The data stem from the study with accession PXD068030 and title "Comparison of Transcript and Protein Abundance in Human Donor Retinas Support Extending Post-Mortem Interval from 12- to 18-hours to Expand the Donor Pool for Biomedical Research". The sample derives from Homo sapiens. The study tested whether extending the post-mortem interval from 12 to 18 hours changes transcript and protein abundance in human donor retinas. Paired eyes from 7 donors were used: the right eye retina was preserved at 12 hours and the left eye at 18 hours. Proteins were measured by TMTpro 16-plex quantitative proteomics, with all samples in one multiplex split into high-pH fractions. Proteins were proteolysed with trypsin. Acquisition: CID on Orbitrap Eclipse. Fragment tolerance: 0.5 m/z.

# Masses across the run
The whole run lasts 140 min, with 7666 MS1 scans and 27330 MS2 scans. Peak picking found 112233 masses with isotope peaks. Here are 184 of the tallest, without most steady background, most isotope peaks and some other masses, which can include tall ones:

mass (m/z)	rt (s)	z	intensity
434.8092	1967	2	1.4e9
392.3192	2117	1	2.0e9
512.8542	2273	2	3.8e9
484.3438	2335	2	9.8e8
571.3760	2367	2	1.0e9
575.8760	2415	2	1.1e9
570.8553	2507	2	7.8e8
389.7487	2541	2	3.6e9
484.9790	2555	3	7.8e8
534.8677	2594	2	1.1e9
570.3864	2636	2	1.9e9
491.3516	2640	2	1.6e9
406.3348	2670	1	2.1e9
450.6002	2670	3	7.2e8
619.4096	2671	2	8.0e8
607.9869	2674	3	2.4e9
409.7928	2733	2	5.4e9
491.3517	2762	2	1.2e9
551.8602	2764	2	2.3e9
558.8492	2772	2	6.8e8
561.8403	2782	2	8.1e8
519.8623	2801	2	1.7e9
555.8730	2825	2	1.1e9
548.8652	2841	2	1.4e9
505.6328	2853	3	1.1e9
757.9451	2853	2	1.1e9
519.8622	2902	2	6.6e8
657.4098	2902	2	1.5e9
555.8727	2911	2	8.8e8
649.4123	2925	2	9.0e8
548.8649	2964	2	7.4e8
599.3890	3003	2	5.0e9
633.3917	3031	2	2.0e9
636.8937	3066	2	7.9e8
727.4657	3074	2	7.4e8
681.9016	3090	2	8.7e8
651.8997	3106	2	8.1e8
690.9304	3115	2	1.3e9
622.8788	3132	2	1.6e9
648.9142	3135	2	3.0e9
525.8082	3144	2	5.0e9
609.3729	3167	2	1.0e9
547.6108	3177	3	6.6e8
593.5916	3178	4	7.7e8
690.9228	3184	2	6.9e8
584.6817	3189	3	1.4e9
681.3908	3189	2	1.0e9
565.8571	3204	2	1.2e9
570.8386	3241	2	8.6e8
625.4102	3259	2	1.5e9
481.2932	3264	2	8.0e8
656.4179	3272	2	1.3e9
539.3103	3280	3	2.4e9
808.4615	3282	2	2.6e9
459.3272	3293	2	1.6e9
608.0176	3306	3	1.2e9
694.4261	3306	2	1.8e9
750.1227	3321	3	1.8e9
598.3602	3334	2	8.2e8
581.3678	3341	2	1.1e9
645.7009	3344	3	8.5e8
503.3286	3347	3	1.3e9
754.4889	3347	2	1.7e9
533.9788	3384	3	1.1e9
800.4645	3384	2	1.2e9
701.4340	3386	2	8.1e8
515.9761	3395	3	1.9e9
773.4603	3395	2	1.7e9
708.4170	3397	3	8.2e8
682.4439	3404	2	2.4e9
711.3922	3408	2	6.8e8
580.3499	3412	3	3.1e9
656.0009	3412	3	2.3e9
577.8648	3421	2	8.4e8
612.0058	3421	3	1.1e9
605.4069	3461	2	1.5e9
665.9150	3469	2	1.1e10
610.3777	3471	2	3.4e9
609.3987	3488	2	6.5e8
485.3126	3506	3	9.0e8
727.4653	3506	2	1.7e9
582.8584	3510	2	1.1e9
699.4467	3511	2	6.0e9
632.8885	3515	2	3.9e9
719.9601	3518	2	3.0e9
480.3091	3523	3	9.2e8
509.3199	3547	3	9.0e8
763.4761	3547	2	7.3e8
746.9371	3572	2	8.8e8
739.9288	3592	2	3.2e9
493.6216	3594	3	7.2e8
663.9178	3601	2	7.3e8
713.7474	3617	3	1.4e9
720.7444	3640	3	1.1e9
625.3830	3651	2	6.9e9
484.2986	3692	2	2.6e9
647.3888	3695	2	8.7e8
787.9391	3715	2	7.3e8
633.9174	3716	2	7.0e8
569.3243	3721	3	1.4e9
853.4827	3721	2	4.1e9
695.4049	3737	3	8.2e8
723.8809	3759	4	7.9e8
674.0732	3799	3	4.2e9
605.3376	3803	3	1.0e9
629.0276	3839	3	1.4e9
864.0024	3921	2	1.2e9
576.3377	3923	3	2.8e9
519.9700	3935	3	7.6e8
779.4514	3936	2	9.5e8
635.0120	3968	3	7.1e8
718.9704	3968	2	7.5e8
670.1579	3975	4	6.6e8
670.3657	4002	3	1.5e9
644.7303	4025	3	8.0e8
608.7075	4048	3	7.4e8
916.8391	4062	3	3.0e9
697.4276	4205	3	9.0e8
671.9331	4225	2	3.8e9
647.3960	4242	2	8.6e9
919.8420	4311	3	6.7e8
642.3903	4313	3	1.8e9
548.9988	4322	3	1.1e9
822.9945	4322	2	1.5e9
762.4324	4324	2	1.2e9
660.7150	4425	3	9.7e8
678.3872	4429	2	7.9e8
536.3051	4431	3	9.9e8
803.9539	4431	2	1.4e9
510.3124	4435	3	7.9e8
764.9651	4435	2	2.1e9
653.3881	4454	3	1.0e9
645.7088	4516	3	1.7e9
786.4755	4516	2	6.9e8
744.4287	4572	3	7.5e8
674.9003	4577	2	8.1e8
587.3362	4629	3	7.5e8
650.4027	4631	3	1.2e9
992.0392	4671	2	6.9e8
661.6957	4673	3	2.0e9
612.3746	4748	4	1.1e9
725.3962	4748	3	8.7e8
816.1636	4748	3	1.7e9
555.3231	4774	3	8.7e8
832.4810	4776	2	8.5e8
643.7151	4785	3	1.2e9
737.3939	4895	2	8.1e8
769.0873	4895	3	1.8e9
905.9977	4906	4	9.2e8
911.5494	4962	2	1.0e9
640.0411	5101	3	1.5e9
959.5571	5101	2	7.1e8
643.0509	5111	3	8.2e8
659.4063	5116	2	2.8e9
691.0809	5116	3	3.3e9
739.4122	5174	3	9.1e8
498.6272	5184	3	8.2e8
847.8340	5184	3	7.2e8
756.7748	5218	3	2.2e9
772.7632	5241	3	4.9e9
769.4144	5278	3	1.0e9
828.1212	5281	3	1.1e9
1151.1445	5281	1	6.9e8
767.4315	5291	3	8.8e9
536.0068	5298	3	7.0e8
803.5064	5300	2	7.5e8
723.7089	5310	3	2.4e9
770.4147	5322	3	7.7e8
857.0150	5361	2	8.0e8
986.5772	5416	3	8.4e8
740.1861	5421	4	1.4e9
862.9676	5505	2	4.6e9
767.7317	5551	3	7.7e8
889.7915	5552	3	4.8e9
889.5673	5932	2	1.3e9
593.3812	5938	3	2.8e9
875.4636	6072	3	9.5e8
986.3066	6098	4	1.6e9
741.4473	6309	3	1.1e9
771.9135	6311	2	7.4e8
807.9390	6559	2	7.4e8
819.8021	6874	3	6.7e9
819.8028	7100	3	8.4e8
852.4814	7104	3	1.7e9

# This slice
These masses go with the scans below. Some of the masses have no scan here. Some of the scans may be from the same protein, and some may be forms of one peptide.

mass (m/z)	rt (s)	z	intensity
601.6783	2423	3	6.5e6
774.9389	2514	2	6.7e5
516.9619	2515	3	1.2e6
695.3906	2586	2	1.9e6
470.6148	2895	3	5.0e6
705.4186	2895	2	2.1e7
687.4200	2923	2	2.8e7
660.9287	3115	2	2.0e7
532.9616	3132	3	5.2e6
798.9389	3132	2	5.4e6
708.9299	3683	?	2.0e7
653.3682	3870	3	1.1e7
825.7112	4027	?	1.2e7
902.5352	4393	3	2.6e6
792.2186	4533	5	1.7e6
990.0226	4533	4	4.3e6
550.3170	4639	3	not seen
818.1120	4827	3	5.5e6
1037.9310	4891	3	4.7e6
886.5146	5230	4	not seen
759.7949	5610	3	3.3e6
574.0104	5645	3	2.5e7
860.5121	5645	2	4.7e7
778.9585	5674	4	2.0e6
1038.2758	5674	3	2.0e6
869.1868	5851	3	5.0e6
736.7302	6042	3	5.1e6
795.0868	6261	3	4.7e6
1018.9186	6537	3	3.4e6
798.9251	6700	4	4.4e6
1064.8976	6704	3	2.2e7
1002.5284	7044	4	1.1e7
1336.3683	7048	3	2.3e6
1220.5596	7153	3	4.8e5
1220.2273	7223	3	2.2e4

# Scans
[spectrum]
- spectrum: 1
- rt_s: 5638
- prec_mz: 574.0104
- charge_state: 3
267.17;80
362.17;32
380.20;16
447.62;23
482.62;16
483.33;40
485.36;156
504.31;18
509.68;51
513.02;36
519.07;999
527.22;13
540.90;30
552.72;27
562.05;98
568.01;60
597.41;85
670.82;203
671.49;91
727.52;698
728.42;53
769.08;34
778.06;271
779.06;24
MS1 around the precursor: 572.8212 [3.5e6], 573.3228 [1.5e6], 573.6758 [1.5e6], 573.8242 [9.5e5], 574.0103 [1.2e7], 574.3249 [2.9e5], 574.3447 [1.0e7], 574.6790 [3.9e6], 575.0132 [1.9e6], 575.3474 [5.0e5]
Proposed peptide: (tmtpro)-K(tmtpro)VEDLFLTF (99%)
Protein: Spectrin alpha chain, non-erythrocytic 1 (SPTAN1, Q13813)
Peak annotations:
267.17 y2 +TF
380.20 y3 +L
527.22 y4 +F
540.90 b4^2+
597.41 b5^2+ +L
670.82 b6^2+ +F
727.52 b7^2+ +L
778.06 b8^2+ +T
362.17 y3-H2O
769.08 b8-H2O^2+
568.01 p-H2O^3+

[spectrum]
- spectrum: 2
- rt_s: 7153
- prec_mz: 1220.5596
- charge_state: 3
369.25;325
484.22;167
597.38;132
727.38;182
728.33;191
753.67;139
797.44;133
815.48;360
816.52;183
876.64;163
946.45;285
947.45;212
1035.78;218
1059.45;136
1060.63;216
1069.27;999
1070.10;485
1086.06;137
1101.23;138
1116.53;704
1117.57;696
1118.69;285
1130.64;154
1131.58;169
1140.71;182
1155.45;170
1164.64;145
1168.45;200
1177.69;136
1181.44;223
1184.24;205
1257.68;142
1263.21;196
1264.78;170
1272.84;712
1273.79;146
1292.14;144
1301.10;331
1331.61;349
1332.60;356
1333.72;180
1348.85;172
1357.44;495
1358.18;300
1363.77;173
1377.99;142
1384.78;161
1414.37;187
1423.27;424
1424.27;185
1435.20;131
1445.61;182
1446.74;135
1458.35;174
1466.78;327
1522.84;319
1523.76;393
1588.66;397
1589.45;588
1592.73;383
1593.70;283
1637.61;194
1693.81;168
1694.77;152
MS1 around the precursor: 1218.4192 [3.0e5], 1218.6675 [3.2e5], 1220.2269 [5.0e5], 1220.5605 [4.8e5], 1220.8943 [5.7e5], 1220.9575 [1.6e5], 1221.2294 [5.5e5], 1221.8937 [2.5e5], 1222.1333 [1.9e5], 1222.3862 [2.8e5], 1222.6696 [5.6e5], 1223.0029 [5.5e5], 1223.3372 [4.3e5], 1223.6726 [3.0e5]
Proposed peptide: (tmtpro)-GFAFDC(cam)DDVN(deam)FTTDNLC(cam)FVGLMSMIDPPR (35%); else (tmtpro)-GFAFDC(cam)DDVNFTTDN(deam)LC(cam)FVGLMSMIDPPR (25%); else (tmtpro)-GFAFDC(cam)DDVNFTTDNLC(cam)FVGLMSMIDPPR at M+1 (10%); else something else (30%)
Protein: Sodium/potassium-transporting ATPase subunit alpha-3 (ATP1A3, P13637), if the peptide is right
Peak annotations, taking the likeliest candidate:
369.25 y3 +PPR
484.22 y4 +D
597.38 y5 +I
728.33 y6 +M
815.48 y7 +S
946.45 y8 +M
1059.45 y9 +L
1116.53 y10 +G
1522.84 y13 +C(cam)FV
727.38 b4
1331.61 b9
1069.27 b16^2+
1272.84 b19^2+ +C(cam)FV
1301.10 b20^2+ +G
1357.44 b21^2+ +L
1423.27 b22^2+ +M
1466.78 b23^2+ +S
1588.66 b25^2+ +MI
1263.21 y22-H2O^2+
1060.63 b16-H2O^2+
1140.71 b17-H2O^2+
1292.14 b20-H2O^2+
1348.85 b21-H2O^2+
1414.37 b22-H2O^2+
797.44 y7-H2O or b11^2+
816.52 y7 M+1
947.45 y8 M+1
1332.60 b9 M+1

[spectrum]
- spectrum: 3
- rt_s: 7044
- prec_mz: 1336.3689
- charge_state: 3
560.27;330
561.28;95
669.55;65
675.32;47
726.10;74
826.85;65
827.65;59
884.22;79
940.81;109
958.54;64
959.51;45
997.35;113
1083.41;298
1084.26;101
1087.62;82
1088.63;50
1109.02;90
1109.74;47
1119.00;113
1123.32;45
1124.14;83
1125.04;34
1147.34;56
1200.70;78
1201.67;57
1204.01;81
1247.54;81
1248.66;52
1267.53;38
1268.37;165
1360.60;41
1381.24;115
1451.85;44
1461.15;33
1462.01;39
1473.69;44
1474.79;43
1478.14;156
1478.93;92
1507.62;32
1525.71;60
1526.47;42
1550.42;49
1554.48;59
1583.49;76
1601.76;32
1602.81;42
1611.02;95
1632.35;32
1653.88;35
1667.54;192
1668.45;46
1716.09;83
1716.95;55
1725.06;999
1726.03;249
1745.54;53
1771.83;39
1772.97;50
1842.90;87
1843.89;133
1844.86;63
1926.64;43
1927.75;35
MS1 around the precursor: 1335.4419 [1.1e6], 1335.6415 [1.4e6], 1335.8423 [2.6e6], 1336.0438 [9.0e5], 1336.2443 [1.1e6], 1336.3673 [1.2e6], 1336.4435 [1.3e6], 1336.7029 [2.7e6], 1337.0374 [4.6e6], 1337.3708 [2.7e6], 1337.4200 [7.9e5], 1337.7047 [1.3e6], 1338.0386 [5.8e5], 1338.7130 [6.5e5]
Proposed peptide: (tmtpro)-TLPTLQELHLSDNLLGDAGLQLLC(cam)EGLLDPQC(cam)R (99%)
Protein: Ribonuclease inhibitor (RNH1, P13489)
Peak annotations:
560.27 y4
675.32 y5 +D
1247.54 y10
1360.60 y11 +L
1473.69 y12 +L
1601.76 y13 +Q
1771.83 y15 +GL
1842.90 y16 +A
1087.62 b7
1200.70 b8 +L
669.55 b9^2+ +H
726.10 b10^2+ +L
884.22 b13^2+ +SDN
940.81 b14^2+ +L
997.35 b15^2+ +L
1083.41 b17^2+ +GD
1119.00 b18^2+ +A
1147.34 b19^2+ +G
1204.01 b20^2+ +L
1381.24 b23^2+ +QLL
1772.97 b30^2+
1109.74 b18-H2O^2+
561.28 y4 M+1
1088.63 b7 M+1
1201.67 b8 M+1
1248.66 y10 M+1
1474.79 y12 M+1

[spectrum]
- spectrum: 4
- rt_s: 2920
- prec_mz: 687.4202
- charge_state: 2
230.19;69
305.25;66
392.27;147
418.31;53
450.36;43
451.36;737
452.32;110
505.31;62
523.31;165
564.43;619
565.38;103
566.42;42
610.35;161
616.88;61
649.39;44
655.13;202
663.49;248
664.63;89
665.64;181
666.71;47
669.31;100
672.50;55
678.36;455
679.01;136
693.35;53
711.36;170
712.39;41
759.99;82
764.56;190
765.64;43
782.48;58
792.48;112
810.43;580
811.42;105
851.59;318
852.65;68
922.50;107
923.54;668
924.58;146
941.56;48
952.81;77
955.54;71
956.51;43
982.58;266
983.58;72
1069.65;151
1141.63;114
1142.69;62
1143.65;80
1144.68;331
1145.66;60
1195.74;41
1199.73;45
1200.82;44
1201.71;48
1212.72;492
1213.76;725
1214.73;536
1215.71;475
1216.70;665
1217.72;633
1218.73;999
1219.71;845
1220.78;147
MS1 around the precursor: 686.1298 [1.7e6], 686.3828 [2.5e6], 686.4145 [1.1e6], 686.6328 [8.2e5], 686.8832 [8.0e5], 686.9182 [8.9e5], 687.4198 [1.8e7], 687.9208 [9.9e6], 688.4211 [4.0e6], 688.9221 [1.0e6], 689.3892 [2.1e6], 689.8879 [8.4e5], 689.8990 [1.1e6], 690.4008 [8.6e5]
Proposed peptide: (tmtpro)-SMSTVIK(tmtpro) (60%); else (tmtpro)-SMSTVLK(tmtpro) (35%)
These differ only by I and L, which have the same mass.
Protein: Plasma membrane calcium-transporting ATPase 2 (ATP2B2, Q01814) (or a close relative)
Peak annotations, taking the likeliest candidate:
451.36 y1 +K(tmtpro)
564.43 y2 +I
663.49 y3 +V
764.56 y4 +T
851.59 y5 +S
982.58 y6 +M
392.27 b1 +(tmtpro)-S
523.31 b2 +M
610.35 b3 +S
711.36 b4 +T
810.43 b5 +V
923.54 b6 +I
505.31 b2-H2O
693.35 b4-H2O
792.48 b5-H2O
782.48 a5
678.36 p-H2O^2+
452.32 y1 M+1
565.38 y2 M+1
664.63 y3 M+1
712.39 b4 M+1
765.64 y4 M+1
811.42 b5 M+1
852.65 y5 M+1
924.58 b6 M+1
983.58 y6 M+1

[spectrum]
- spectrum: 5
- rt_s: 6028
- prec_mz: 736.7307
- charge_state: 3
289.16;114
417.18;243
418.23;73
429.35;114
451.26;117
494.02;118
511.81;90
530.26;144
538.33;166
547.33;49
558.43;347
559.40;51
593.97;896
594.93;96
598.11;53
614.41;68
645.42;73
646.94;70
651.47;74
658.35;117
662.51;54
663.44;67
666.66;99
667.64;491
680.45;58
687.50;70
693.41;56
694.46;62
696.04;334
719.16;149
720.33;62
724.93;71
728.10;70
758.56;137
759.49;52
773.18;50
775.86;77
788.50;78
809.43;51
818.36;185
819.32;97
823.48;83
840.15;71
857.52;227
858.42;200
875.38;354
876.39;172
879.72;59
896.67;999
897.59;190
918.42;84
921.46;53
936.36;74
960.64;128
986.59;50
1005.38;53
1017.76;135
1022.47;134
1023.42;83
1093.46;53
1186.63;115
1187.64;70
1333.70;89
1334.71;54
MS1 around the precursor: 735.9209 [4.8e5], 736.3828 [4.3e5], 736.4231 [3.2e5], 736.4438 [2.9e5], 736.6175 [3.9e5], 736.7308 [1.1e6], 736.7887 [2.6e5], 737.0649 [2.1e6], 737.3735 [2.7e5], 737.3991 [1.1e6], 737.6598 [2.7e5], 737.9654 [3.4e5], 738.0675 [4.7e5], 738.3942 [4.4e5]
Proposed peptide: (tmtpro)-LQVLVEEAFGC(cam)QLQNR (99%)
Protein: Nondiscriminating glutamyl-tRNA synthetase EARS2, mitochondrial (EARS2, Q5JPH6)
Peak annotations:
289.16 y2 +NR
417.18 y3 +Q
530.26 y4 +L
658.35 y5 +Q
818.36 y6 +C(cam)
875.38 y7 +G
1022.47 y8 +F
511.81 y8^2+
1093.46 y9 +A
547.33 y9^2+
645.42 b3 +(tmtpro)-LQV
758.56 b4 +L
857.52 b5 +V
986.59 b6 +E
494.02 b6^2+
558.43 b7^2+ +E
1186.63 b8 +A
593.97 b8^2+
1333.70 b9 +F
667.64 b9^2+
696.04 b10^2+ +G
775.86 b11^2+ +C(cam)
840.15 b12^2+ +Q
896.67 b13^2+ +L
960.64 b14^2+ +Q
1017.76 b15^2+ +N
1005.38 y8-NH3
429.35 b5^2+ or y7-H2O^2+
759.49 b4 M+1
819.32 y6 M+1
876.39 y7 M+1
1023.42 y8 M+1
1187.64 b8 M+1
1334.71 b9 M+1

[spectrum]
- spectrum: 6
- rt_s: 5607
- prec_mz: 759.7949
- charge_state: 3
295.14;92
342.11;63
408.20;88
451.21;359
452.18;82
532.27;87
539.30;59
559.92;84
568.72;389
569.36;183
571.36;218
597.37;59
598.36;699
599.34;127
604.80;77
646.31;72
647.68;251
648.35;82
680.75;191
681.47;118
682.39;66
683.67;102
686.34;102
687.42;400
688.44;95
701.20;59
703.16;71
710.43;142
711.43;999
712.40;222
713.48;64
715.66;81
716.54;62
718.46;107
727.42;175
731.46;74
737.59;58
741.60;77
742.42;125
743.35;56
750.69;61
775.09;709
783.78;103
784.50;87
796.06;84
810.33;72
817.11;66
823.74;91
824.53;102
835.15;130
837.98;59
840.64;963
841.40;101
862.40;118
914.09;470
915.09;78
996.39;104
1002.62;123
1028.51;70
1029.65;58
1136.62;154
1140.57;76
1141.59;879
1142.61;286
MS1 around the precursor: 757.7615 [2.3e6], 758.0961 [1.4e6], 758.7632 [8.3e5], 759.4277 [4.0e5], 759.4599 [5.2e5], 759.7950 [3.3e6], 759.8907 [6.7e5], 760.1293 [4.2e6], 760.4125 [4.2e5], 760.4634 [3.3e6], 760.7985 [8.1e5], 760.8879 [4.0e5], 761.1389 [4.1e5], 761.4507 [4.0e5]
Proposed peptide: (tmtpro)-VALVPEDIPAGSIIFK(tmtpro) (99%)
Protein: Cadherin-related family member 1 (CDHR1, Q96JP9)
Peak annotations:
451.21 y1 +K(tmtpro)
598.36 y2 +F
711.43 y3 +I
824.53 y4 +I
1136.62 y8
568.72 y8^2+
796.06 y12^2+
687.42 b4
784.50 b5 +P
1028.51 b7 +ED
1141.59 b8 +I
571.36 b8^2+
727.42 b12^2+
783.78 b13^2+ +I
840.64 b14^2+ +I
914.09 b15^2+ +F
559.92 y8-H2O^2+
646.31 b10-H2O^2+
718.46 b12-H2O^2+
775.09 b13-H2O^2+
452.18 y1 M+1
599.34 y2 M+1
688.44 b4 M+1
712.40 y3 M+1
1029.65 b7 M+1
1142.61 b8 M+1

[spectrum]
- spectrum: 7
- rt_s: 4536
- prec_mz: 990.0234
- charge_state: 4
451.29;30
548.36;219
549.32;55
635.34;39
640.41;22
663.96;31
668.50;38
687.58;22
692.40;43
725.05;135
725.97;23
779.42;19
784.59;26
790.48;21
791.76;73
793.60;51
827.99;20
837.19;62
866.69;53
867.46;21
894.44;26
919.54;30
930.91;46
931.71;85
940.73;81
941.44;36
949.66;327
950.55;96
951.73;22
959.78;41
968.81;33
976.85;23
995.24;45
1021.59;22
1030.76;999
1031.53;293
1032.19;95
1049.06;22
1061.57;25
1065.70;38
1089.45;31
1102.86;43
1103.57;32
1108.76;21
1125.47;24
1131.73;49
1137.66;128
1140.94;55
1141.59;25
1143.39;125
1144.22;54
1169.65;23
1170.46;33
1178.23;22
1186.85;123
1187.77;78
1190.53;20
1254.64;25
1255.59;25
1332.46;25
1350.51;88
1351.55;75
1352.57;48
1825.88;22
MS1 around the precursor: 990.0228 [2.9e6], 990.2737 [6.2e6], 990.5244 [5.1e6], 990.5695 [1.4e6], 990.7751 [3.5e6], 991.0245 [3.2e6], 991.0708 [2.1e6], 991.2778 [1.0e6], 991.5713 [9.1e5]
Proposed peptide: (tmtpro)-K(tmtpro)PSLVSDLPWEGAAPQSPSFSGSEDSGSPK(tmtpro) (99%)
Protein: Beta-2-syntrophin (SNTB2, Q13425)
Peak annotations:
451.29 y1 +K(tmtpro)
548.36 y2 +P
635.34 y3 +S
692.40 y4 +G
779.42 y5 +S
894.44 y6 +D
1254.64 y10
793.60 y13^2+ +PSF
949.66 y16^2+ +PQS
1049.06 y19^2+ +GAA
668.50 b7^2+
725.05 b8^2+ +L
866.69 b10^2+ +PW
959.78 b12^2+ +EG
995.24 b13^2+ +A
1030.76 b14^2+ +A
1143.39 b16^2+ +PQ
1186.85 b17^2+ +S
940.73 y16-H2O^2+
549.32 y2 M+1

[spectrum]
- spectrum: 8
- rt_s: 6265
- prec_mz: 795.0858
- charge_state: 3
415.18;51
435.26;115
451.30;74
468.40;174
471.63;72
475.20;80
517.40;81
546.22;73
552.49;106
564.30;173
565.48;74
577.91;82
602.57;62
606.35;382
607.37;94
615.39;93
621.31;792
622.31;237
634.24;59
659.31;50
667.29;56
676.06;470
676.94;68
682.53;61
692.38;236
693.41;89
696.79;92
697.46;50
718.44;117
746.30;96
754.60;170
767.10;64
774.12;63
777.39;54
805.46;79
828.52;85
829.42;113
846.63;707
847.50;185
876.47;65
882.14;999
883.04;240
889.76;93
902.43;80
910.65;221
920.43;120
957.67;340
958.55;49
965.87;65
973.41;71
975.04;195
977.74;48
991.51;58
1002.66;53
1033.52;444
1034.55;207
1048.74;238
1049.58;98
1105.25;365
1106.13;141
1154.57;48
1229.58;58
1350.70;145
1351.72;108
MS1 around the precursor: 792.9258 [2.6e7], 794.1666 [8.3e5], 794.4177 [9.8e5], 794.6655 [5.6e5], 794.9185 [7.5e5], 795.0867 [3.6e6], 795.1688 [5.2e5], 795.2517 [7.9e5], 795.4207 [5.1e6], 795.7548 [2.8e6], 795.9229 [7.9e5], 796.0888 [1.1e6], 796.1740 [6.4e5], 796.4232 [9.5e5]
Proposed peptide: (tmtpro)-LGMPGC(cam)LPVYDALAGEFIR (99%)
Protein: Endoplasmic reticulum resident protein 29 (ERP29, P30040)
Peak annotations:
435.26 y3 +FIR
564.30 y4 +E
621.31 y5 +G
692.38 y6 +A
805.46 y7 +L
876.47 y8 +A
991.51 y9 +D
1154.57 y10 +Y
577.91 y10^2+
1350.70 y12 +PV
676.06 y12^2+
889.76 y16^2+
475.20 b2 +(tmtpro)-LG
606.35 b3 +M
920.43 b6 +PGC(cam)
1033.52 b7 +L
517.40 b7^2+
1229.58 b9 +PV
615.39 b9^2+
696.79 b10^2+ +Y
754.60 b11^2+ +D
846.63 b13^2+ +AL
882.14 b14^2+ +A
910.65 b15^2+ +G
1048.74 b17^2+ +EF
1105.25 b18^2+ +I
546.22 y4-H2O
902.43 b6-H2O
565.48 y4 M+1
607.37 b3 M+1
622.31 y5 M+1
693.41 y6 M+1
1034.55 b7 M+1
1351.72 y12 M+1

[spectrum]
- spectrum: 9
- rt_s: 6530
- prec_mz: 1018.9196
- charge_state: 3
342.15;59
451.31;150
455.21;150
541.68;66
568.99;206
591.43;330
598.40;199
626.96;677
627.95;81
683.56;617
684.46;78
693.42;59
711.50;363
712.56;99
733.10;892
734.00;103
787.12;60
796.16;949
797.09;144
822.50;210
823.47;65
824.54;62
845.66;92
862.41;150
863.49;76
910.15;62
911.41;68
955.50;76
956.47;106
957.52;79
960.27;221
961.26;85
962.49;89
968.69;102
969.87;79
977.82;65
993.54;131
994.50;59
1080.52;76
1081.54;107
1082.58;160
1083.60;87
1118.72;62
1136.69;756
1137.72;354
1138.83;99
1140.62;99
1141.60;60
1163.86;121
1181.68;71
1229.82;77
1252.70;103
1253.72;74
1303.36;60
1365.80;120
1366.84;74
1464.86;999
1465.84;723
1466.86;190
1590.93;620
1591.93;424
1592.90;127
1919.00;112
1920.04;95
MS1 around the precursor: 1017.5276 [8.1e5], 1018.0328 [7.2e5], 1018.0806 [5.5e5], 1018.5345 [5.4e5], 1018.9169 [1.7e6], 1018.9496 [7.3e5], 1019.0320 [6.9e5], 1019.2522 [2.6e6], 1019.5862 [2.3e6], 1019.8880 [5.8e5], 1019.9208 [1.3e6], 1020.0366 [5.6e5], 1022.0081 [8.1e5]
Compared with scan 6, the neutral mass is about 777.37 Da heavier. Recurring here: that scan's y1, y2, y3, y8, y8^2+ and y12^2+. Shifted by that mass, divided by the ion's charge: that scan's b4 to 1464.86 (b10 here), b8 to 1919.00 (b14 here), b8^2+ to 960.27 (b14^2+ here).
Proposed peptide: (tmtpro)-FIQEPYVALVPEDIPAGSIIFK(tmtpro) (99%)
Protein: Cadherin-related family member 1 (CDHR1, Q96JP9)
Peak annotations:
451.31 y1 +K(tmtpro)
598.40 y2 +F
711.50 y3 +I
968.69 y6 +GSI
1136.69 y8 +PA
568.99 y8^2+
1590.93 y12
796.16 y12^2+
845.66 y13^2+ +V
693.42 b3 +(tmtpro)-FIQ
822.50 b4 +E
1082.58 b6 +PY
591.43 b7^2+ +V
1252.70 b8 +A
626.96 b8^2+
1365.80 b9 +L
1464.86 b10 +V
733.10 b10^2+
1919.00 b14
960.27 b14^2+
1118.72 y8-H2O
787.12 y12-H2O^2+
1163.86 b19-H2O^2+
712.56 y3 M+1
823.47 b4 M+1
969.87 y6 M+1
1083.60 b6 M+1
1137.72 y8 M+1
1253.72 b8 M+1
1366.84 b9 M+1
1465.84 b10 M+1
1591.93 y12 M+1
1920.04 b14 M+1

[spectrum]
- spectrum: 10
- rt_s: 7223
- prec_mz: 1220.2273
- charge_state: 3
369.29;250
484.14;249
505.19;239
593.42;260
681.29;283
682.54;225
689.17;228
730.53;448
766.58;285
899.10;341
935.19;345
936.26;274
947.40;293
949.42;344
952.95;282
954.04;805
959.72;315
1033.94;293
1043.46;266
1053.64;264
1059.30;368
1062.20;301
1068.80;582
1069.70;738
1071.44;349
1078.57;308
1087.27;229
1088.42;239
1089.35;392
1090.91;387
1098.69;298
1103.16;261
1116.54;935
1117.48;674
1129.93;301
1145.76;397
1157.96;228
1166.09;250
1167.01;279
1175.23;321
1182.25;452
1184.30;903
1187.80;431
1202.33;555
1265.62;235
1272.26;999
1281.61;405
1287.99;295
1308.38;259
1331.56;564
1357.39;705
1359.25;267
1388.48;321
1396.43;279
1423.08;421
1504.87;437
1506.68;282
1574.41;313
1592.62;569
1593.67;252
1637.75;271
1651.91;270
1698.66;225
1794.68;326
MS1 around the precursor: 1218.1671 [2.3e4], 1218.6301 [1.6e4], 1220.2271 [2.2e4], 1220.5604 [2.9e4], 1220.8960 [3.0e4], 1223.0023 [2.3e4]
Proposed peptide: (tmtpro)-GFAFDC(cam)DDVNFTTDNLC(cam)FVGLMSMIDPPR (90%)
Protein: Sodium/potassium-transporting ATPase subunit alpha-3 (ATP1A3, P13637)
Peak annotations:
369.29 y3 +PPR
484.14 y4 +D
1116.54 y10
1033.94 y18^2+
1331.56 b9
1592.62 b11 +NF
1794.68 b13 +TT
1068.80 b16^2+ +DNL
1272.26 b19^2+ +C(cam)FV
1357.39 b21^2+ +GL
1423.08 b22^2+ +M
1098.69 y19-H2O^2+
1593.67 b11 M+1

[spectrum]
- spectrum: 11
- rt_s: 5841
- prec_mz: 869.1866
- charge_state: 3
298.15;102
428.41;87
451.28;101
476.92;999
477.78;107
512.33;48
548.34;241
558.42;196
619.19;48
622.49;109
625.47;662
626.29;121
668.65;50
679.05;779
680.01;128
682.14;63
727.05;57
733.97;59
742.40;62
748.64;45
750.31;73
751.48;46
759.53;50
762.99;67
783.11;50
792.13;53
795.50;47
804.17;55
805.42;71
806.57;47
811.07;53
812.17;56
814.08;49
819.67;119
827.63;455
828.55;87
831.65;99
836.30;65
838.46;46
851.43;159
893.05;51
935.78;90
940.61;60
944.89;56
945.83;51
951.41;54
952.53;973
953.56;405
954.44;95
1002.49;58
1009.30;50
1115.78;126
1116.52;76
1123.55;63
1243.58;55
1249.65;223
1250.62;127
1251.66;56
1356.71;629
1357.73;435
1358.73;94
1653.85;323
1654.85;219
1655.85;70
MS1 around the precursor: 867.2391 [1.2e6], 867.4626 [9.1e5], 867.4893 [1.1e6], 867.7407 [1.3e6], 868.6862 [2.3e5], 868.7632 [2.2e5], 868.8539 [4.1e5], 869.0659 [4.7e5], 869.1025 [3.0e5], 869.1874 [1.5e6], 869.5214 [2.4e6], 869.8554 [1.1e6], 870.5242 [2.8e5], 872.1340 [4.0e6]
Proposed peptide: (tmtpro)-LLDLENIQIPEAPPPIPK(tmtpro) (99%)
Protein: Engulfment and cell motility protein 2 (ELMO2, Q96JJ3)
Peak annotations:
451.28 y1 +K(tmtpro)
548.34 y2 +P
428.41 y5^2+ +PPI
952.53 y6 +P
476.92 y6^2+
512.33 y7^2+ +A
1249.65 y9 +PE
625.47 y9^2+
682.14 y10^2+ +I
759.53 b4
1002.49 b6 +EN
1115.78 b7 +I
558.42 b7^2+
1243.58 b8 +Q
622.49 b8^2+
1356.71 b9 +I
679.05 b9^2+
792.13 b11^2+ +PE
1653.85 b12 +A
827.63 b12^2+
838.46 y5-NH3
783.11 b11-H2O^2+
953.56 y6 M+1
1250.62 y9 M+1
1357.73 b9 M+1
1654.85 b12 M+1

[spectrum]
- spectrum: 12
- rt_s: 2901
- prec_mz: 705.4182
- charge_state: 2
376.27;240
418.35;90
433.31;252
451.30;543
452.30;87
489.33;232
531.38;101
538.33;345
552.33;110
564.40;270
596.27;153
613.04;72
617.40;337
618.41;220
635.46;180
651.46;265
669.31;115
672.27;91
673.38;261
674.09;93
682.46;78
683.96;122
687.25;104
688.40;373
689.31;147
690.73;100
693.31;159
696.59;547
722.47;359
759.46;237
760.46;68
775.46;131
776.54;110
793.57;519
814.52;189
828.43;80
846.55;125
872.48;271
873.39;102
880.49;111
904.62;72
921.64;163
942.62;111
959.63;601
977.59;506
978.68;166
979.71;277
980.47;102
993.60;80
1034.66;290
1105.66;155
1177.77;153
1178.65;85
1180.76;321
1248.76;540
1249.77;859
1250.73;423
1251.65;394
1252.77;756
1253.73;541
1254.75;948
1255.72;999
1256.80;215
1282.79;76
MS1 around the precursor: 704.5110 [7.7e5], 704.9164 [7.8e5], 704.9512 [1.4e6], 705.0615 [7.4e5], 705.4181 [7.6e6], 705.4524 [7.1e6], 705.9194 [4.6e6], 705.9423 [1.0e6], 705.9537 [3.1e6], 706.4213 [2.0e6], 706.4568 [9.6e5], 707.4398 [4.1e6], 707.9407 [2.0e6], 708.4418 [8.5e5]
Proposed peptide: (tmtpro)-YYGAISK(tmtpro) (90%)
Protein: Nipped-B-like protein (NIPBL, Q6KC79)
Peak annotations:
451.30 y1 +K(tmtpro)
538.33 y2 +S
651.46 y3 +I
722.47 y4 +A
942.62 y6 +YG
688.40 b3 +(tmtpro)-YYG
759.46 b4 +A
872.48 b5 +I
959.63 b6 +S
433.31 y1-H2O
696.59 p-H2O^2+
452.30 y1 M+1
689.31 b3 M+1
760.46 b4 M+1
873.39 b5 M+1

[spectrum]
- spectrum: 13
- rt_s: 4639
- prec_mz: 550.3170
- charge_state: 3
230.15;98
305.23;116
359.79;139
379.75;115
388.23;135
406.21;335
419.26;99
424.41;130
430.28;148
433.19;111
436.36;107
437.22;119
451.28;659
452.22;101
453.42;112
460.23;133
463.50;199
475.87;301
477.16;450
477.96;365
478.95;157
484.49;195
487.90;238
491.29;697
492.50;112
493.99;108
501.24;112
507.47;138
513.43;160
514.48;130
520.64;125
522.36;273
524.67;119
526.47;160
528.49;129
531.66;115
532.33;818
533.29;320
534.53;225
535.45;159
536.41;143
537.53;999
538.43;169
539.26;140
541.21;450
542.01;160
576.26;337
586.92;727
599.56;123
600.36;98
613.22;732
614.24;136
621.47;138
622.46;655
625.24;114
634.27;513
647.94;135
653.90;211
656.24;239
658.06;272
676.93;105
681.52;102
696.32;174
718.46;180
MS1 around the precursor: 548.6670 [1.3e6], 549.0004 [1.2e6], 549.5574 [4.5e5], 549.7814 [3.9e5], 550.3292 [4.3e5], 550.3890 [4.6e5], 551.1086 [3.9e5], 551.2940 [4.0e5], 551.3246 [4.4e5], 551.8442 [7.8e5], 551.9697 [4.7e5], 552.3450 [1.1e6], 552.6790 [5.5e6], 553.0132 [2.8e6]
Proposed peptide: (tmtpro)-ILNITDVVAAC(cam)R (90%)
Protein: Nipped-B-like protein (NIPBL, Q6KC79)
Peak annotations:
406.21 y3 +AC(cam)R
477.16 y4 +A
576.26 y5 +V
487.90 b6^2+
537.53 b7^2+ +V
586.92 b8^2+ +V
622.46 b9^2+ +A
658.06 b10^2+ +A

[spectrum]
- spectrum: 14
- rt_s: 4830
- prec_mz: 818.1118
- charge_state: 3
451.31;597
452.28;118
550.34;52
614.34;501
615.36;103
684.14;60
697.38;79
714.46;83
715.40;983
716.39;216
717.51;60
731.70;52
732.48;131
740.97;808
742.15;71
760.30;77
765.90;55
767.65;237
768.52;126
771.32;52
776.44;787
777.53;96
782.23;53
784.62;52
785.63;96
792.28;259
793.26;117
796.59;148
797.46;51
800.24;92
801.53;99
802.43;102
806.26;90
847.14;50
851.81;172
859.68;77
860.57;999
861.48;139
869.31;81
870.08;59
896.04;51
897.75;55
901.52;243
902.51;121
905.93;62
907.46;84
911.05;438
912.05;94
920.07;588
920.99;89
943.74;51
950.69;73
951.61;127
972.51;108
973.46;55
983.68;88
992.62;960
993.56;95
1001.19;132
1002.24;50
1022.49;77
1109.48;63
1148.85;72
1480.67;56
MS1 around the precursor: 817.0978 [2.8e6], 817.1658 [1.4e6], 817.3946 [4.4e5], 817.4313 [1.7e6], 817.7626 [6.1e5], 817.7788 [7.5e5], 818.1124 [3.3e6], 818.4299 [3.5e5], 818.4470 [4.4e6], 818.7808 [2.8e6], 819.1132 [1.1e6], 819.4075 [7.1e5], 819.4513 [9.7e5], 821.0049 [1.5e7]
Proposed peptide: (tmtpro)-FNLIDDSSGNLASVTYK(tmtpro) (99%)
Protein: Sodium-dependent neutral amino acid transporter B(0)AT2 (SLC6A15, Q9H2J7)
Peak annotations:
451.31 y1 +K(tmtpro)
614.34 y2 +Y
715.40 y3 +T
901.52 y5 +SV
972.51 y6 +A
1001.19 y16^2+
907.46 b5
1022.49 b6 +D
1109.48 b7 +S
1480.67 b11
740.97 b11^2+
776.44 b12^2+ +A
869.31 b14^2+ +SV
920.07 b15^2+ +T
697.38 y3-H2O
767.65 b12-H2O^2+
860.57 b14-H2O^2+
911.05 b15-H2O^2+
992.62 b16-H2O^2+
615.36 y2 M+1
716.39 y3 M+1
902.51 y5 M+1
973.46 y6 M+1

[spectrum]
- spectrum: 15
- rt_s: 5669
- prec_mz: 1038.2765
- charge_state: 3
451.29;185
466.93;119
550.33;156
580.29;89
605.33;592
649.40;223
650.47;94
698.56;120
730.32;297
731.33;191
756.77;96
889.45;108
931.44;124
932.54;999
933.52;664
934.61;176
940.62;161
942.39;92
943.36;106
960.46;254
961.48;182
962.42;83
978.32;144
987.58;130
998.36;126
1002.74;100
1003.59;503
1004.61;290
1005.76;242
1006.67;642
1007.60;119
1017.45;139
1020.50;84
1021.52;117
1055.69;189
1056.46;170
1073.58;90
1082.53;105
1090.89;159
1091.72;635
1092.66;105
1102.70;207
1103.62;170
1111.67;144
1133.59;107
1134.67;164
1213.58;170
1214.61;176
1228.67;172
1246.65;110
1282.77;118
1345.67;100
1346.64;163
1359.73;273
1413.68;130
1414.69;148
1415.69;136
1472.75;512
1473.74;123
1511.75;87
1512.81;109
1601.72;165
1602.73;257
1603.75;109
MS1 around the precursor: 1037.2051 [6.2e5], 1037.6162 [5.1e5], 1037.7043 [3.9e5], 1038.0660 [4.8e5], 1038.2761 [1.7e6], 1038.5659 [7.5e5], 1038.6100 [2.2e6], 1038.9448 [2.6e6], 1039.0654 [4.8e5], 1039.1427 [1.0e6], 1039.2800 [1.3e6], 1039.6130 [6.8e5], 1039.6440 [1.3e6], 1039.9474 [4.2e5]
Proposed peptide: (tmtpro)-DLENLAGPVSLSTPAQLVAPSVVVK(tmtpro) (99%)
Protein: Lipopolysaccharide-responsive and beige-like anchor protein (LRBA, P50851)
Peak annotations:
451.29 y1 +K(tmtpro)
550.33 y2 +V
649.40 y3 +V
932.54 y6 +PSV
466.93 y6^2+
1003.59 y7 +A
1102.70 y8 +V
1511.75 y12
756.77 y12^2+
889.45 b5
960.46 b6 +A
1017.45 b7 +G
1213.58 b9 +PV
1413.68 b11 +SL
1055.69 b18^2+
940.62 b16-H2O^2+
650.47 y3 M+1
933.52 y6 M+1
961.48 b6 M+1
1004.61 y7 M+1
1103.62 y8 M+1

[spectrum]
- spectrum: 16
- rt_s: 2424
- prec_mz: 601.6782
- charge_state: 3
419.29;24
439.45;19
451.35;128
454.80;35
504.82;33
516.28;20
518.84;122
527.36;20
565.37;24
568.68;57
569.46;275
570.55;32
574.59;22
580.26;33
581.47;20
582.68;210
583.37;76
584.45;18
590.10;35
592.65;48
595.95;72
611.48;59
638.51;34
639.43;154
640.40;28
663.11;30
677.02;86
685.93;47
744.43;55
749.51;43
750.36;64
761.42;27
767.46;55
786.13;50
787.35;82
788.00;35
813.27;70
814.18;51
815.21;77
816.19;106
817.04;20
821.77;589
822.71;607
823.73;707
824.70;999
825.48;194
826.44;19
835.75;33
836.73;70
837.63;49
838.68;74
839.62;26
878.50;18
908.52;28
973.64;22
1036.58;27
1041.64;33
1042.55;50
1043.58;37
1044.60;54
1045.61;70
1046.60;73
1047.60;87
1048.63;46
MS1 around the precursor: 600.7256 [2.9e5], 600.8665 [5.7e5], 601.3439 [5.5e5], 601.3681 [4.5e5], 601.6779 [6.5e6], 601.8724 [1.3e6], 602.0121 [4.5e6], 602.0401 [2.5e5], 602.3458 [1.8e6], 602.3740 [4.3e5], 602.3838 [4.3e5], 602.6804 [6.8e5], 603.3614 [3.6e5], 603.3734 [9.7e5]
Proposed peptide: (tmtpro)-RNSVFQQGMK(tmtpro) (99%)
Protein: Sodium/potassium-transporting ATPase subunit alpha-3 (ATP1A3, P13637) (or a close relative)
Peak annotations:
451.35 y1 +K(tmtpro)
639.43 y3 +GM
767.46 y4 +Q
1042.55 y6 +FQ
761.42 b4
908.52 b5 +F
1036.58 b6 +Q
518.84 b6^2+
677.02 b9^2+ +QGM
582.68 b7^2+ or y2
640.40 y3 M+1
1043.58 y6 M+1

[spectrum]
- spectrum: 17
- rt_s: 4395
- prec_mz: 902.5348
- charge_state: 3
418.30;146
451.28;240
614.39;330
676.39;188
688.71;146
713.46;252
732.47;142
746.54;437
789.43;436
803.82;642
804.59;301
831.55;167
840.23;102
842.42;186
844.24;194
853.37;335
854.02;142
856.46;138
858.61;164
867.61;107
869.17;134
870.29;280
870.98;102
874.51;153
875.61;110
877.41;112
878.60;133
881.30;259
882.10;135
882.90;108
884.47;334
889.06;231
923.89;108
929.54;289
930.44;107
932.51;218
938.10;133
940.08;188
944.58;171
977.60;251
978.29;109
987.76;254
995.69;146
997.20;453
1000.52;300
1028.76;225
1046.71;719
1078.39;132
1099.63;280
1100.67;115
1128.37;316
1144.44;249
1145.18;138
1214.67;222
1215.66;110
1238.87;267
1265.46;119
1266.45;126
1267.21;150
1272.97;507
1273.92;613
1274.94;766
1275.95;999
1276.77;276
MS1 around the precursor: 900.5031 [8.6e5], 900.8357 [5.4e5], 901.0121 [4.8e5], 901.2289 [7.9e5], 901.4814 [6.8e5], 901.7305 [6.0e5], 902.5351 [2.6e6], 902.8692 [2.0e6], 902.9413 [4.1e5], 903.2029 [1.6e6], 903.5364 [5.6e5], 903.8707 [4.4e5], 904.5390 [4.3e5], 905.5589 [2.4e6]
Proposed peptide: (tmtpro)-ISNIVIK(tmtpro)DDVASEVYK(tmtpro) (99%)
Protein: GPI-anchor transamidase component PIGS (PIGS, Q96S52)
Peak annotations:
451.28 y1 +K(tmtpro)
614.39 y2 +Y
713.46 y3 +V
842.42 y4 +E
929.54 y5 +S
1000.52 y6 +A
1099.63 y7 +V
1214.67 y8 +D
938.10 y11^2+ +IK(tmtpro)D
987.76 y12^2+ +V
418.30 b1 +(tmtpro)-I
732.47 b4 +SNI
831.55 b5 +V
944.58 b6 +I
746.54 b8^2+ +K(tmtpro)D
803.82 b9^2+ +D
853.37 b10^2+ +V
889.06 b11^2+ +A
932.51 b12^2+ +S
997.20 b13^2+ +E
1046.71 b14^2+ +V
1128.37 b15^2+ +Y
930.44 y5 M+1
1100.67 y7 M+1
1215.66 y8 M+1

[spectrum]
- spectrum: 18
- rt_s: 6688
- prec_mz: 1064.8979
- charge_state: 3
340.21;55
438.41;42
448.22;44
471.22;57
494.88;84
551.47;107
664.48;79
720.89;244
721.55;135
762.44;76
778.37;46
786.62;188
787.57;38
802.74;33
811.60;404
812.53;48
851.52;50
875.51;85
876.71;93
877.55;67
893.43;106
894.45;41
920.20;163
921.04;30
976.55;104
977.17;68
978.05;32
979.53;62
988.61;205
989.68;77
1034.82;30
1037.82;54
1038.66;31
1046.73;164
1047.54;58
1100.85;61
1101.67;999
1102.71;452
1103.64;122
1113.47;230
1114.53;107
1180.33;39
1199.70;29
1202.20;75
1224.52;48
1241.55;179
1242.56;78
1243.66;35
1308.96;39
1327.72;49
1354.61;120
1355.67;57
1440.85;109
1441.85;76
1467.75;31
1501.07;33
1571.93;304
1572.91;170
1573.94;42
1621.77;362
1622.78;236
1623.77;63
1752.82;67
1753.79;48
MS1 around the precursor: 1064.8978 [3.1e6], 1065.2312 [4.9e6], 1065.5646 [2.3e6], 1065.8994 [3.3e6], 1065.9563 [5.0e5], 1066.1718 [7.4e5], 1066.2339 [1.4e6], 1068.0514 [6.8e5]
Proposed peptide: (tmtpro)-ETLNLLLPEIMPGLIQGYDNSESSVR (99%)
Protein: CLIP-associating protein 2 (CLASP2, O75122)
Peak annotations:
448.22 y4
778.37 y7 +NSE
893.43 y8 +D
1113.47 y10 +GY
1241.55 y11 +Q
1354.61 y12 +I
1467.75 y13 +L
1621.77 y15 +PG
811.60 y15^2+
1752.82 y16 +M
876.71 y16^2+
1046.73 y19^2+ +PEI
762.44 b4
875.51 b5 +L
988.61 b6 +L
494.88 b6^2+
1101.67 b7 +L
551.47 b7^2+
1327.72 b9 +PE
1440.85 b10 +I
720.89 b10^2+
1571.93 b11 +M
786.62 b11^2+
920.20 b14^2+ +PGL
976.55 b15^2+ +I
1224.52 y11-NH3
894.45 y8 M+1
989.68 b6 M+1
1102.71 b7 M+1
1114.53 y10 M+1
1242.56 y11 M+1
1355.67 y12 M+1
1441.85 b10 M+1
1572.91 b11 M+1
1622.78 y15 M+1
1753.79 y16 M+1

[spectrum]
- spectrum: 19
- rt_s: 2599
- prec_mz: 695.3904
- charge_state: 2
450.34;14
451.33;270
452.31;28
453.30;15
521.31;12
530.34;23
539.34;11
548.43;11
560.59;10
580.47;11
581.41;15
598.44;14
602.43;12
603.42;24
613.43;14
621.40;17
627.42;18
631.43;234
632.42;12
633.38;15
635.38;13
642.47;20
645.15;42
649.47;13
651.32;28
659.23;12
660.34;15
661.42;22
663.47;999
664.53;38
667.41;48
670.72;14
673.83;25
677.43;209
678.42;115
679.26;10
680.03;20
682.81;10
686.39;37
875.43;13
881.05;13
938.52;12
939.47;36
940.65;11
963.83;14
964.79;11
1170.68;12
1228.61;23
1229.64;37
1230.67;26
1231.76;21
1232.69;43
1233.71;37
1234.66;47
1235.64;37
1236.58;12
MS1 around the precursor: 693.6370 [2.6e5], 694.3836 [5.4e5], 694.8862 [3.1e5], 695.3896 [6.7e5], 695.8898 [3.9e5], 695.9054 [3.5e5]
Proposed peptide: (tmtpro)-AMGIM(ox)DK(tmtpro) (60%); else (tmtpro)-AM(ox)GIMDK(tmtpro) (20%); else something else (20%)
The site of the modification is ambiguous.
Protein: Nipped-B-like protein (NIPBL, Q6KC79), if the peptide is right
Peak annotations, taking the likeliest candidate:
451.33 y1 +K(tmtpro)
677.43 b4
939.47 b6 +M(ox)D
686.39 p-H2O^2+
452.31 y1 M+1
678.42 b4 M+1
940.65 b6 M+1

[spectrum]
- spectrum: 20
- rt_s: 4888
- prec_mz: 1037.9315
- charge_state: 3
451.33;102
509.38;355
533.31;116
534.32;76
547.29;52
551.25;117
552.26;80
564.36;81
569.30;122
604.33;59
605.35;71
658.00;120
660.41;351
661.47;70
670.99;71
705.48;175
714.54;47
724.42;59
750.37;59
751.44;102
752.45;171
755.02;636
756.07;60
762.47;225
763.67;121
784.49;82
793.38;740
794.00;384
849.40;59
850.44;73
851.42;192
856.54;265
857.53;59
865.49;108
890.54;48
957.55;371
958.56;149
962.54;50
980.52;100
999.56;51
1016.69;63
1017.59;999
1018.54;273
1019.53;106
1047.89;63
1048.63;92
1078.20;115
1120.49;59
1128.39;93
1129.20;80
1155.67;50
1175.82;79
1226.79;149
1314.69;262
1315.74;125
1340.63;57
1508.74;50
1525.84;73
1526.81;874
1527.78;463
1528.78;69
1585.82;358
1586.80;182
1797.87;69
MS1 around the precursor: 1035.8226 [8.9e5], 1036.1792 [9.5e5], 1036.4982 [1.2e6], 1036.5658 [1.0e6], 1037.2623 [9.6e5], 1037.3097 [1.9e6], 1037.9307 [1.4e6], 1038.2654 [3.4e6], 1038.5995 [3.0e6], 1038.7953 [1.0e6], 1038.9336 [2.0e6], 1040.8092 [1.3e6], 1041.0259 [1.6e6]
Proposed peptide: (tmtpro)-IEIPVTPTGQSVPSSPSIPGTPTLK(tmtpro) (99%)
Protein: mRNA (2'-O-methyladenosine-N(6)-)-methyltransferase (PCIF1, Q9H4Z3)
Peak annotations:
451.33 y1 +K(tmtpro)
564.36 y2 +L
762.47 y4 +PT
1017.59 y7 +PGT
509.38 y7^2+
1314.69 y10 +PSI
658.00 y10^2+
1585.82 y13 +PSS
793.38 y13^2+
1078.20 y19^2+
1128.39 y20^2+ +T
1226.79 y22^2+ +PV
547.29 b2 +(tmtpro)-IE
660.41 b3 +I
856.54 b5 +PV
957.55 b6 +T
1155.67 b8 +PT
1340.63 b10 +GQ
670.99 b10^2+
1526.81 b12 +SV
1797.87 b15 +PSS
1175.82 b21^2+
999.56 y7-H2O
784.49 y13-H2O^2+
1508.74 b12-H2O
755.02 b12-H2O^2+
890.54 b15-H2O^2+
661.47 b3 M+1
857.53 b5 M+1
958.56 b6 M+1
1018.54 y7 M+1
1315.74 y10 M+1
1527.78 b12 M+1
1586.80 y13 M+1

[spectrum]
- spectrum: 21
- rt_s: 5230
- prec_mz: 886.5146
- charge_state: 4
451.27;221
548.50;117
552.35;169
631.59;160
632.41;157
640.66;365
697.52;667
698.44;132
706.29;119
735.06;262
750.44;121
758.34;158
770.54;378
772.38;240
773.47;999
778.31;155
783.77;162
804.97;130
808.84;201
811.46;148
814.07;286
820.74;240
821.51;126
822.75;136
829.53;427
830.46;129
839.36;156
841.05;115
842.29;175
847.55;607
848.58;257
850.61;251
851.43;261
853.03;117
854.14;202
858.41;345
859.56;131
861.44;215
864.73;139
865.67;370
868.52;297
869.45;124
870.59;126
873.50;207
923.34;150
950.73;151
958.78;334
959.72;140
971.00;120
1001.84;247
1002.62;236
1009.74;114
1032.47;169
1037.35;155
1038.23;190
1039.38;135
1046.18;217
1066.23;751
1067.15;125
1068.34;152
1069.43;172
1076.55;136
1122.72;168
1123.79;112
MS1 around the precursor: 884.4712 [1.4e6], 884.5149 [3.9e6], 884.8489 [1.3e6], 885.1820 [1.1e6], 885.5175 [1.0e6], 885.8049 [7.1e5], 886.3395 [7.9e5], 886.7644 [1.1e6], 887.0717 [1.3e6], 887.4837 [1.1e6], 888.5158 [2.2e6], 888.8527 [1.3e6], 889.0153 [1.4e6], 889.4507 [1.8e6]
Proposed peptide: (tmtpro)-QPDLAPGLTTIGASPTQTVTLVTQPVVTK(tmtpro) at M+1 (90%)
Protein: Dystrophin (DMD, P11532)
Peak annotations:
451.27 y1 +K(tmtpro)
552.35 y2 +T
750.44 y4 +VV
847.55 y5 +P
1076.55 y7 +TQ
958.78 y15^2+
1066.23 y18^2+ +GAS
1122.72 y19^2+ +I
758.34 b4
829.53 b5 +A
770.54 b13^2+
814.07 b14^2+ +S
811.46 b5-H2O
830.46 b5 M+1
848.58 y5 M+1

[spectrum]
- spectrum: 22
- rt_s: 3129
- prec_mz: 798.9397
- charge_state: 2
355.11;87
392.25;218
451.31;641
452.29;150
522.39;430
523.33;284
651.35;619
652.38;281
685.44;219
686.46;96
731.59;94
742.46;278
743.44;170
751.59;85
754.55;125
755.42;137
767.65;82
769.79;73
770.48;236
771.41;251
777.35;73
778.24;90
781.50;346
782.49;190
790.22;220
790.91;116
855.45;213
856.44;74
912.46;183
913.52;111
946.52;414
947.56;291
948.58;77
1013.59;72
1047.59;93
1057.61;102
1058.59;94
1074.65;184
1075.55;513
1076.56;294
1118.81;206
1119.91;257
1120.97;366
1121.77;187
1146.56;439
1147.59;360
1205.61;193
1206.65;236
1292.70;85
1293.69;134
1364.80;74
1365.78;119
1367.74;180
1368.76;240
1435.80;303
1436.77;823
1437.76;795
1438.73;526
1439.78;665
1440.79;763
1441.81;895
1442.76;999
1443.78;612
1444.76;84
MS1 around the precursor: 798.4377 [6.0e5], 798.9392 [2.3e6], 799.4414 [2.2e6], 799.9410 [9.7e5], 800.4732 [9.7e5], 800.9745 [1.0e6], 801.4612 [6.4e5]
Proposed peptide: (tmtpro)-SMQFGGYAK(tmtpro) (99%)
Protein: Heme-binding protein 1 (HEBP1, Q9NRV9)
Peak annotations:
451.31 y1 +K(tmtpro)
522.39 y2 +A
685.44 y3 +Y
742.46 y4 +G
946.52 y6 +FG
1074.65 y7 +Q
1205.61 y8 +M
392.25 b1 +(tmtpro)-S
523.33 b2 +M
651.35 b3 +Q
855.45 b5 +FG
912.46 b6 +G
1075.55 b7 +Y
1146.56 b8 +A
1057.61 y7-NH3 or b7-H2O
790.22 p-H2O^2+
452.29 y1 M+1
652.38 b3 M+1
686.46 y3 M+1
743.44 y4 M+1
856.44 b5 M+1
913.52 b6 M+1
947.56 y6 M+1
1076.56 b7 M+1
1147.59 b8 M+1

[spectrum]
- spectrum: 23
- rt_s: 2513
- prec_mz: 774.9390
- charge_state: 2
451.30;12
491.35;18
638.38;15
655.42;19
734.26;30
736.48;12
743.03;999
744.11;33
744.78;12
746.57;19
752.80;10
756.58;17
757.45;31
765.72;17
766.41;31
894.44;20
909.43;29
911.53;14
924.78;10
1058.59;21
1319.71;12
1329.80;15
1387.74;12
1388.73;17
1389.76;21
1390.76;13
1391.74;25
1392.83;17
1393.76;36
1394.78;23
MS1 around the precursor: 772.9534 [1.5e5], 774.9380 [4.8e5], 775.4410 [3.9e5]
Proposed peptide: (tmtpro)-SVFQQGM(ox)K(tmtpro) (85%); else something else (15%)
Protein: Sodium/potassium-transporting ATPase subunit alpha-3 (ATP1A3, P13637) (or a close relative)
Peak annotations:
451.30 y1 +K(tmtpro)
655.42 y3 +GM(ox)
1058.59 y6 +FQQ
491.35 b2 +(tmtpro)-SV

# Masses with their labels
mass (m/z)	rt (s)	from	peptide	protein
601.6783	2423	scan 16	(tmtpro)-RNSVFQQGMK(tmtpro)	ATP1A3 (or a close relative)
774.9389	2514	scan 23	(tmtpro)-SVFQQGM(ox)K(tmtpro)	ATP1A3 (or a close relative)
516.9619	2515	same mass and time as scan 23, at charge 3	(tmtpro)-SVFQQGM(ox)K(tmtpro)	ATP1A3 (or a close relative)
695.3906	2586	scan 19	(tmtpro)-AMGIM(ox)DK(tmtpro) (uncertain)	NIPBL, if the peptide is right
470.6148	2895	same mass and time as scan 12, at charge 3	(tmtpro)-YYGAISK(tmtpro)	NIPBL
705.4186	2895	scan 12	(tmtpro)-YYGAISK(tmtpro)	NIPBL
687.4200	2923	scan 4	(tmtpro)-SMSTVIK(tmtpro) (I or L uncertain)	ATP2B2 (or a close relative)
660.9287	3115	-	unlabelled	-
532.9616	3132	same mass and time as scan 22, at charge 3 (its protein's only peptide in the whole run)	(tmtpro)-SMQFGGYAK(tmtpro)	HEBP1 (rests on one peptide)
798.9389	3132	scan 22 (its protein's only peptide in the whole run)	(tmtpro)-SMQFGGYAK(tmtpro)	HEBP1 (rests on one peptide)
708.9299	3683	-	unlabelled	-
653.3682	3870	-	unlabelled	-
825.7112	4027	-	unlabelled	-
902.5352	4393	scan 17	(tmtpro)-ISNIVIK(tmtpro)DDVASEVYK(tmtpro)	PIGS
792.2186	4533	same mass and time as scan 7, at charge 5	(tmtpro)-K(tmtpro)PSLVSDLPWEGAAPQSPSFSGSEDSGSPK(tmtpro)	SNTB2
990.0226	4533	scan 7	(tmtpro)-K(tmtpro)PSLVSDLPWEGAAPQSPSFSGSEDSGSPK(tmtpro)	SNTB2
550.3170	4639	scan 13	(tmtpro)-ILNITDVVAAC(cam)R	NIPBL
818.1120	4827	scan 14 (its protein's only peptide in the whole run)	(tmtpro)-FNLIDDSSGNLASVTYK(tmtpro)	SLC6A15 (rests on one peptide)
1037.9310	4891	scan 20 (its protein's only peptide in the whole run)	(tmtpro)-IEIPVTPTGQSVPSSPSIPGTPTLK(tmtpro)	PCIF1 (rests on one peptide)
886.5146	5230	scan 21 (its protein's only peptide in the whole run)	(tmtpro)-QPDLAPGLTTIGASPTQTVTLVTQPVVTK(tmtpro) at M+1	DMD (rests on one peptide)
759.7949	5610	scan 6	(tmtpro)-VALVPEDIPAGSIIFK(tmtpro)	CDHR1
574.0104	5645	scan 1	(tmtpro)-K(tmtpro)VEDLFLTF	SPTAN1
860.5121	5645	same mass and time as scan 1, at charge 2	(tmtpro)-K(tmtpro)VEDLFLTF	SPTAN1
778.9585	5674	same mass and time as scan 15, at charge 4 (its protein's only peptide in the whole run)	(tmtpro)-DLENLAGPVSLSTPAQLVAPSVVVK(tmtpro)	LRBA (rests on one peptide)
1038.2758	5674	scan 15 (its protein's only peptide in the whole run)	(tmtpro)-DLENLAGPVSLSTPAQLVAPSVVVK(tmtpro)	LRBA (rests on one peptide)
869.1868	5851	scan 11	(tmtpro)-LLDLENIQIPEAPPPIPK(tmtpro)	ELMO2
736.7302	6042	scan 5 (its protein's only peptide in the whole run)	(tmtpro)-LQVLVEEAFGC(cam)QLQNR	EARS2 (rests on one peptide)
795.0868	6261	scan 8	(tmtpro)-LGMPGC(cam)LPVYDALAGEFIR	ERP29
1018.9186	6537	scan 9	(tmtpro)-FIQEPYVALVPEDIPAGSIIFK(tmtpro)	CDHR1
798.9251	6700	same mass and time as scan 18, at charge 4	(tmtpro)-ETLNLLLPEIMPGLIQGYDNSESSVR	CLASP2
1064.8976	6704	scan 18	(tmtpro)-ETLNLLLPEIMPGLIQGYDNSESSVR	CLASP2
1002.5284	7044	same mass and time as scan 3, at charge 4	(tmtpro)-TLPTLQELHLSDNLLGDAGLQLLC(cam)EGLLDPQC(cam)R	RNH1
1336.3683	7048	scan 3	(tmtpro)-TLPTLQELHLSDNLLGDAGLQLLC(cam)EGLLDPQC(cam)R	RNH1
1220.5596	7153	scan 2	(tmtpro)-GFAFDC(cam)DDVN(deam)FTTDNLC(cam)FVGLMSMIDPPR (only a guess)	ATP1A3, if the peptide is right
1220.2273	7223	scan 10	(tmtpro)-GFAFDC(cam)DDVNFTTDNLC(cam)FVGLMSMIDPPR	ATP1A3

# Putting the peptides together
- Scans 6 and 9: 2 peptides of Cadherin-related family member 1 (CDHR1, Q96JP9). These scans cover residues 135-156 of its 859 residues.
- Scans 10, 16 and 23: 3 peptides of Sodium/potassium-transporting ATPase subunit alpha-3 (ATP1A3, P13637). These scans cover residues 558-586 and 931-940 of its 1013 residues. 2 of the peptides could also come from a close relative. Scan 2 may belong here too.
- Scans 12 and 13: 2 peptides of Nipped-B-like protein (NIPBL, Q6KC79). These scans cover residues 1930-1941 and 2113-2119 of its 2804 residues. Scan 19 may belong here too.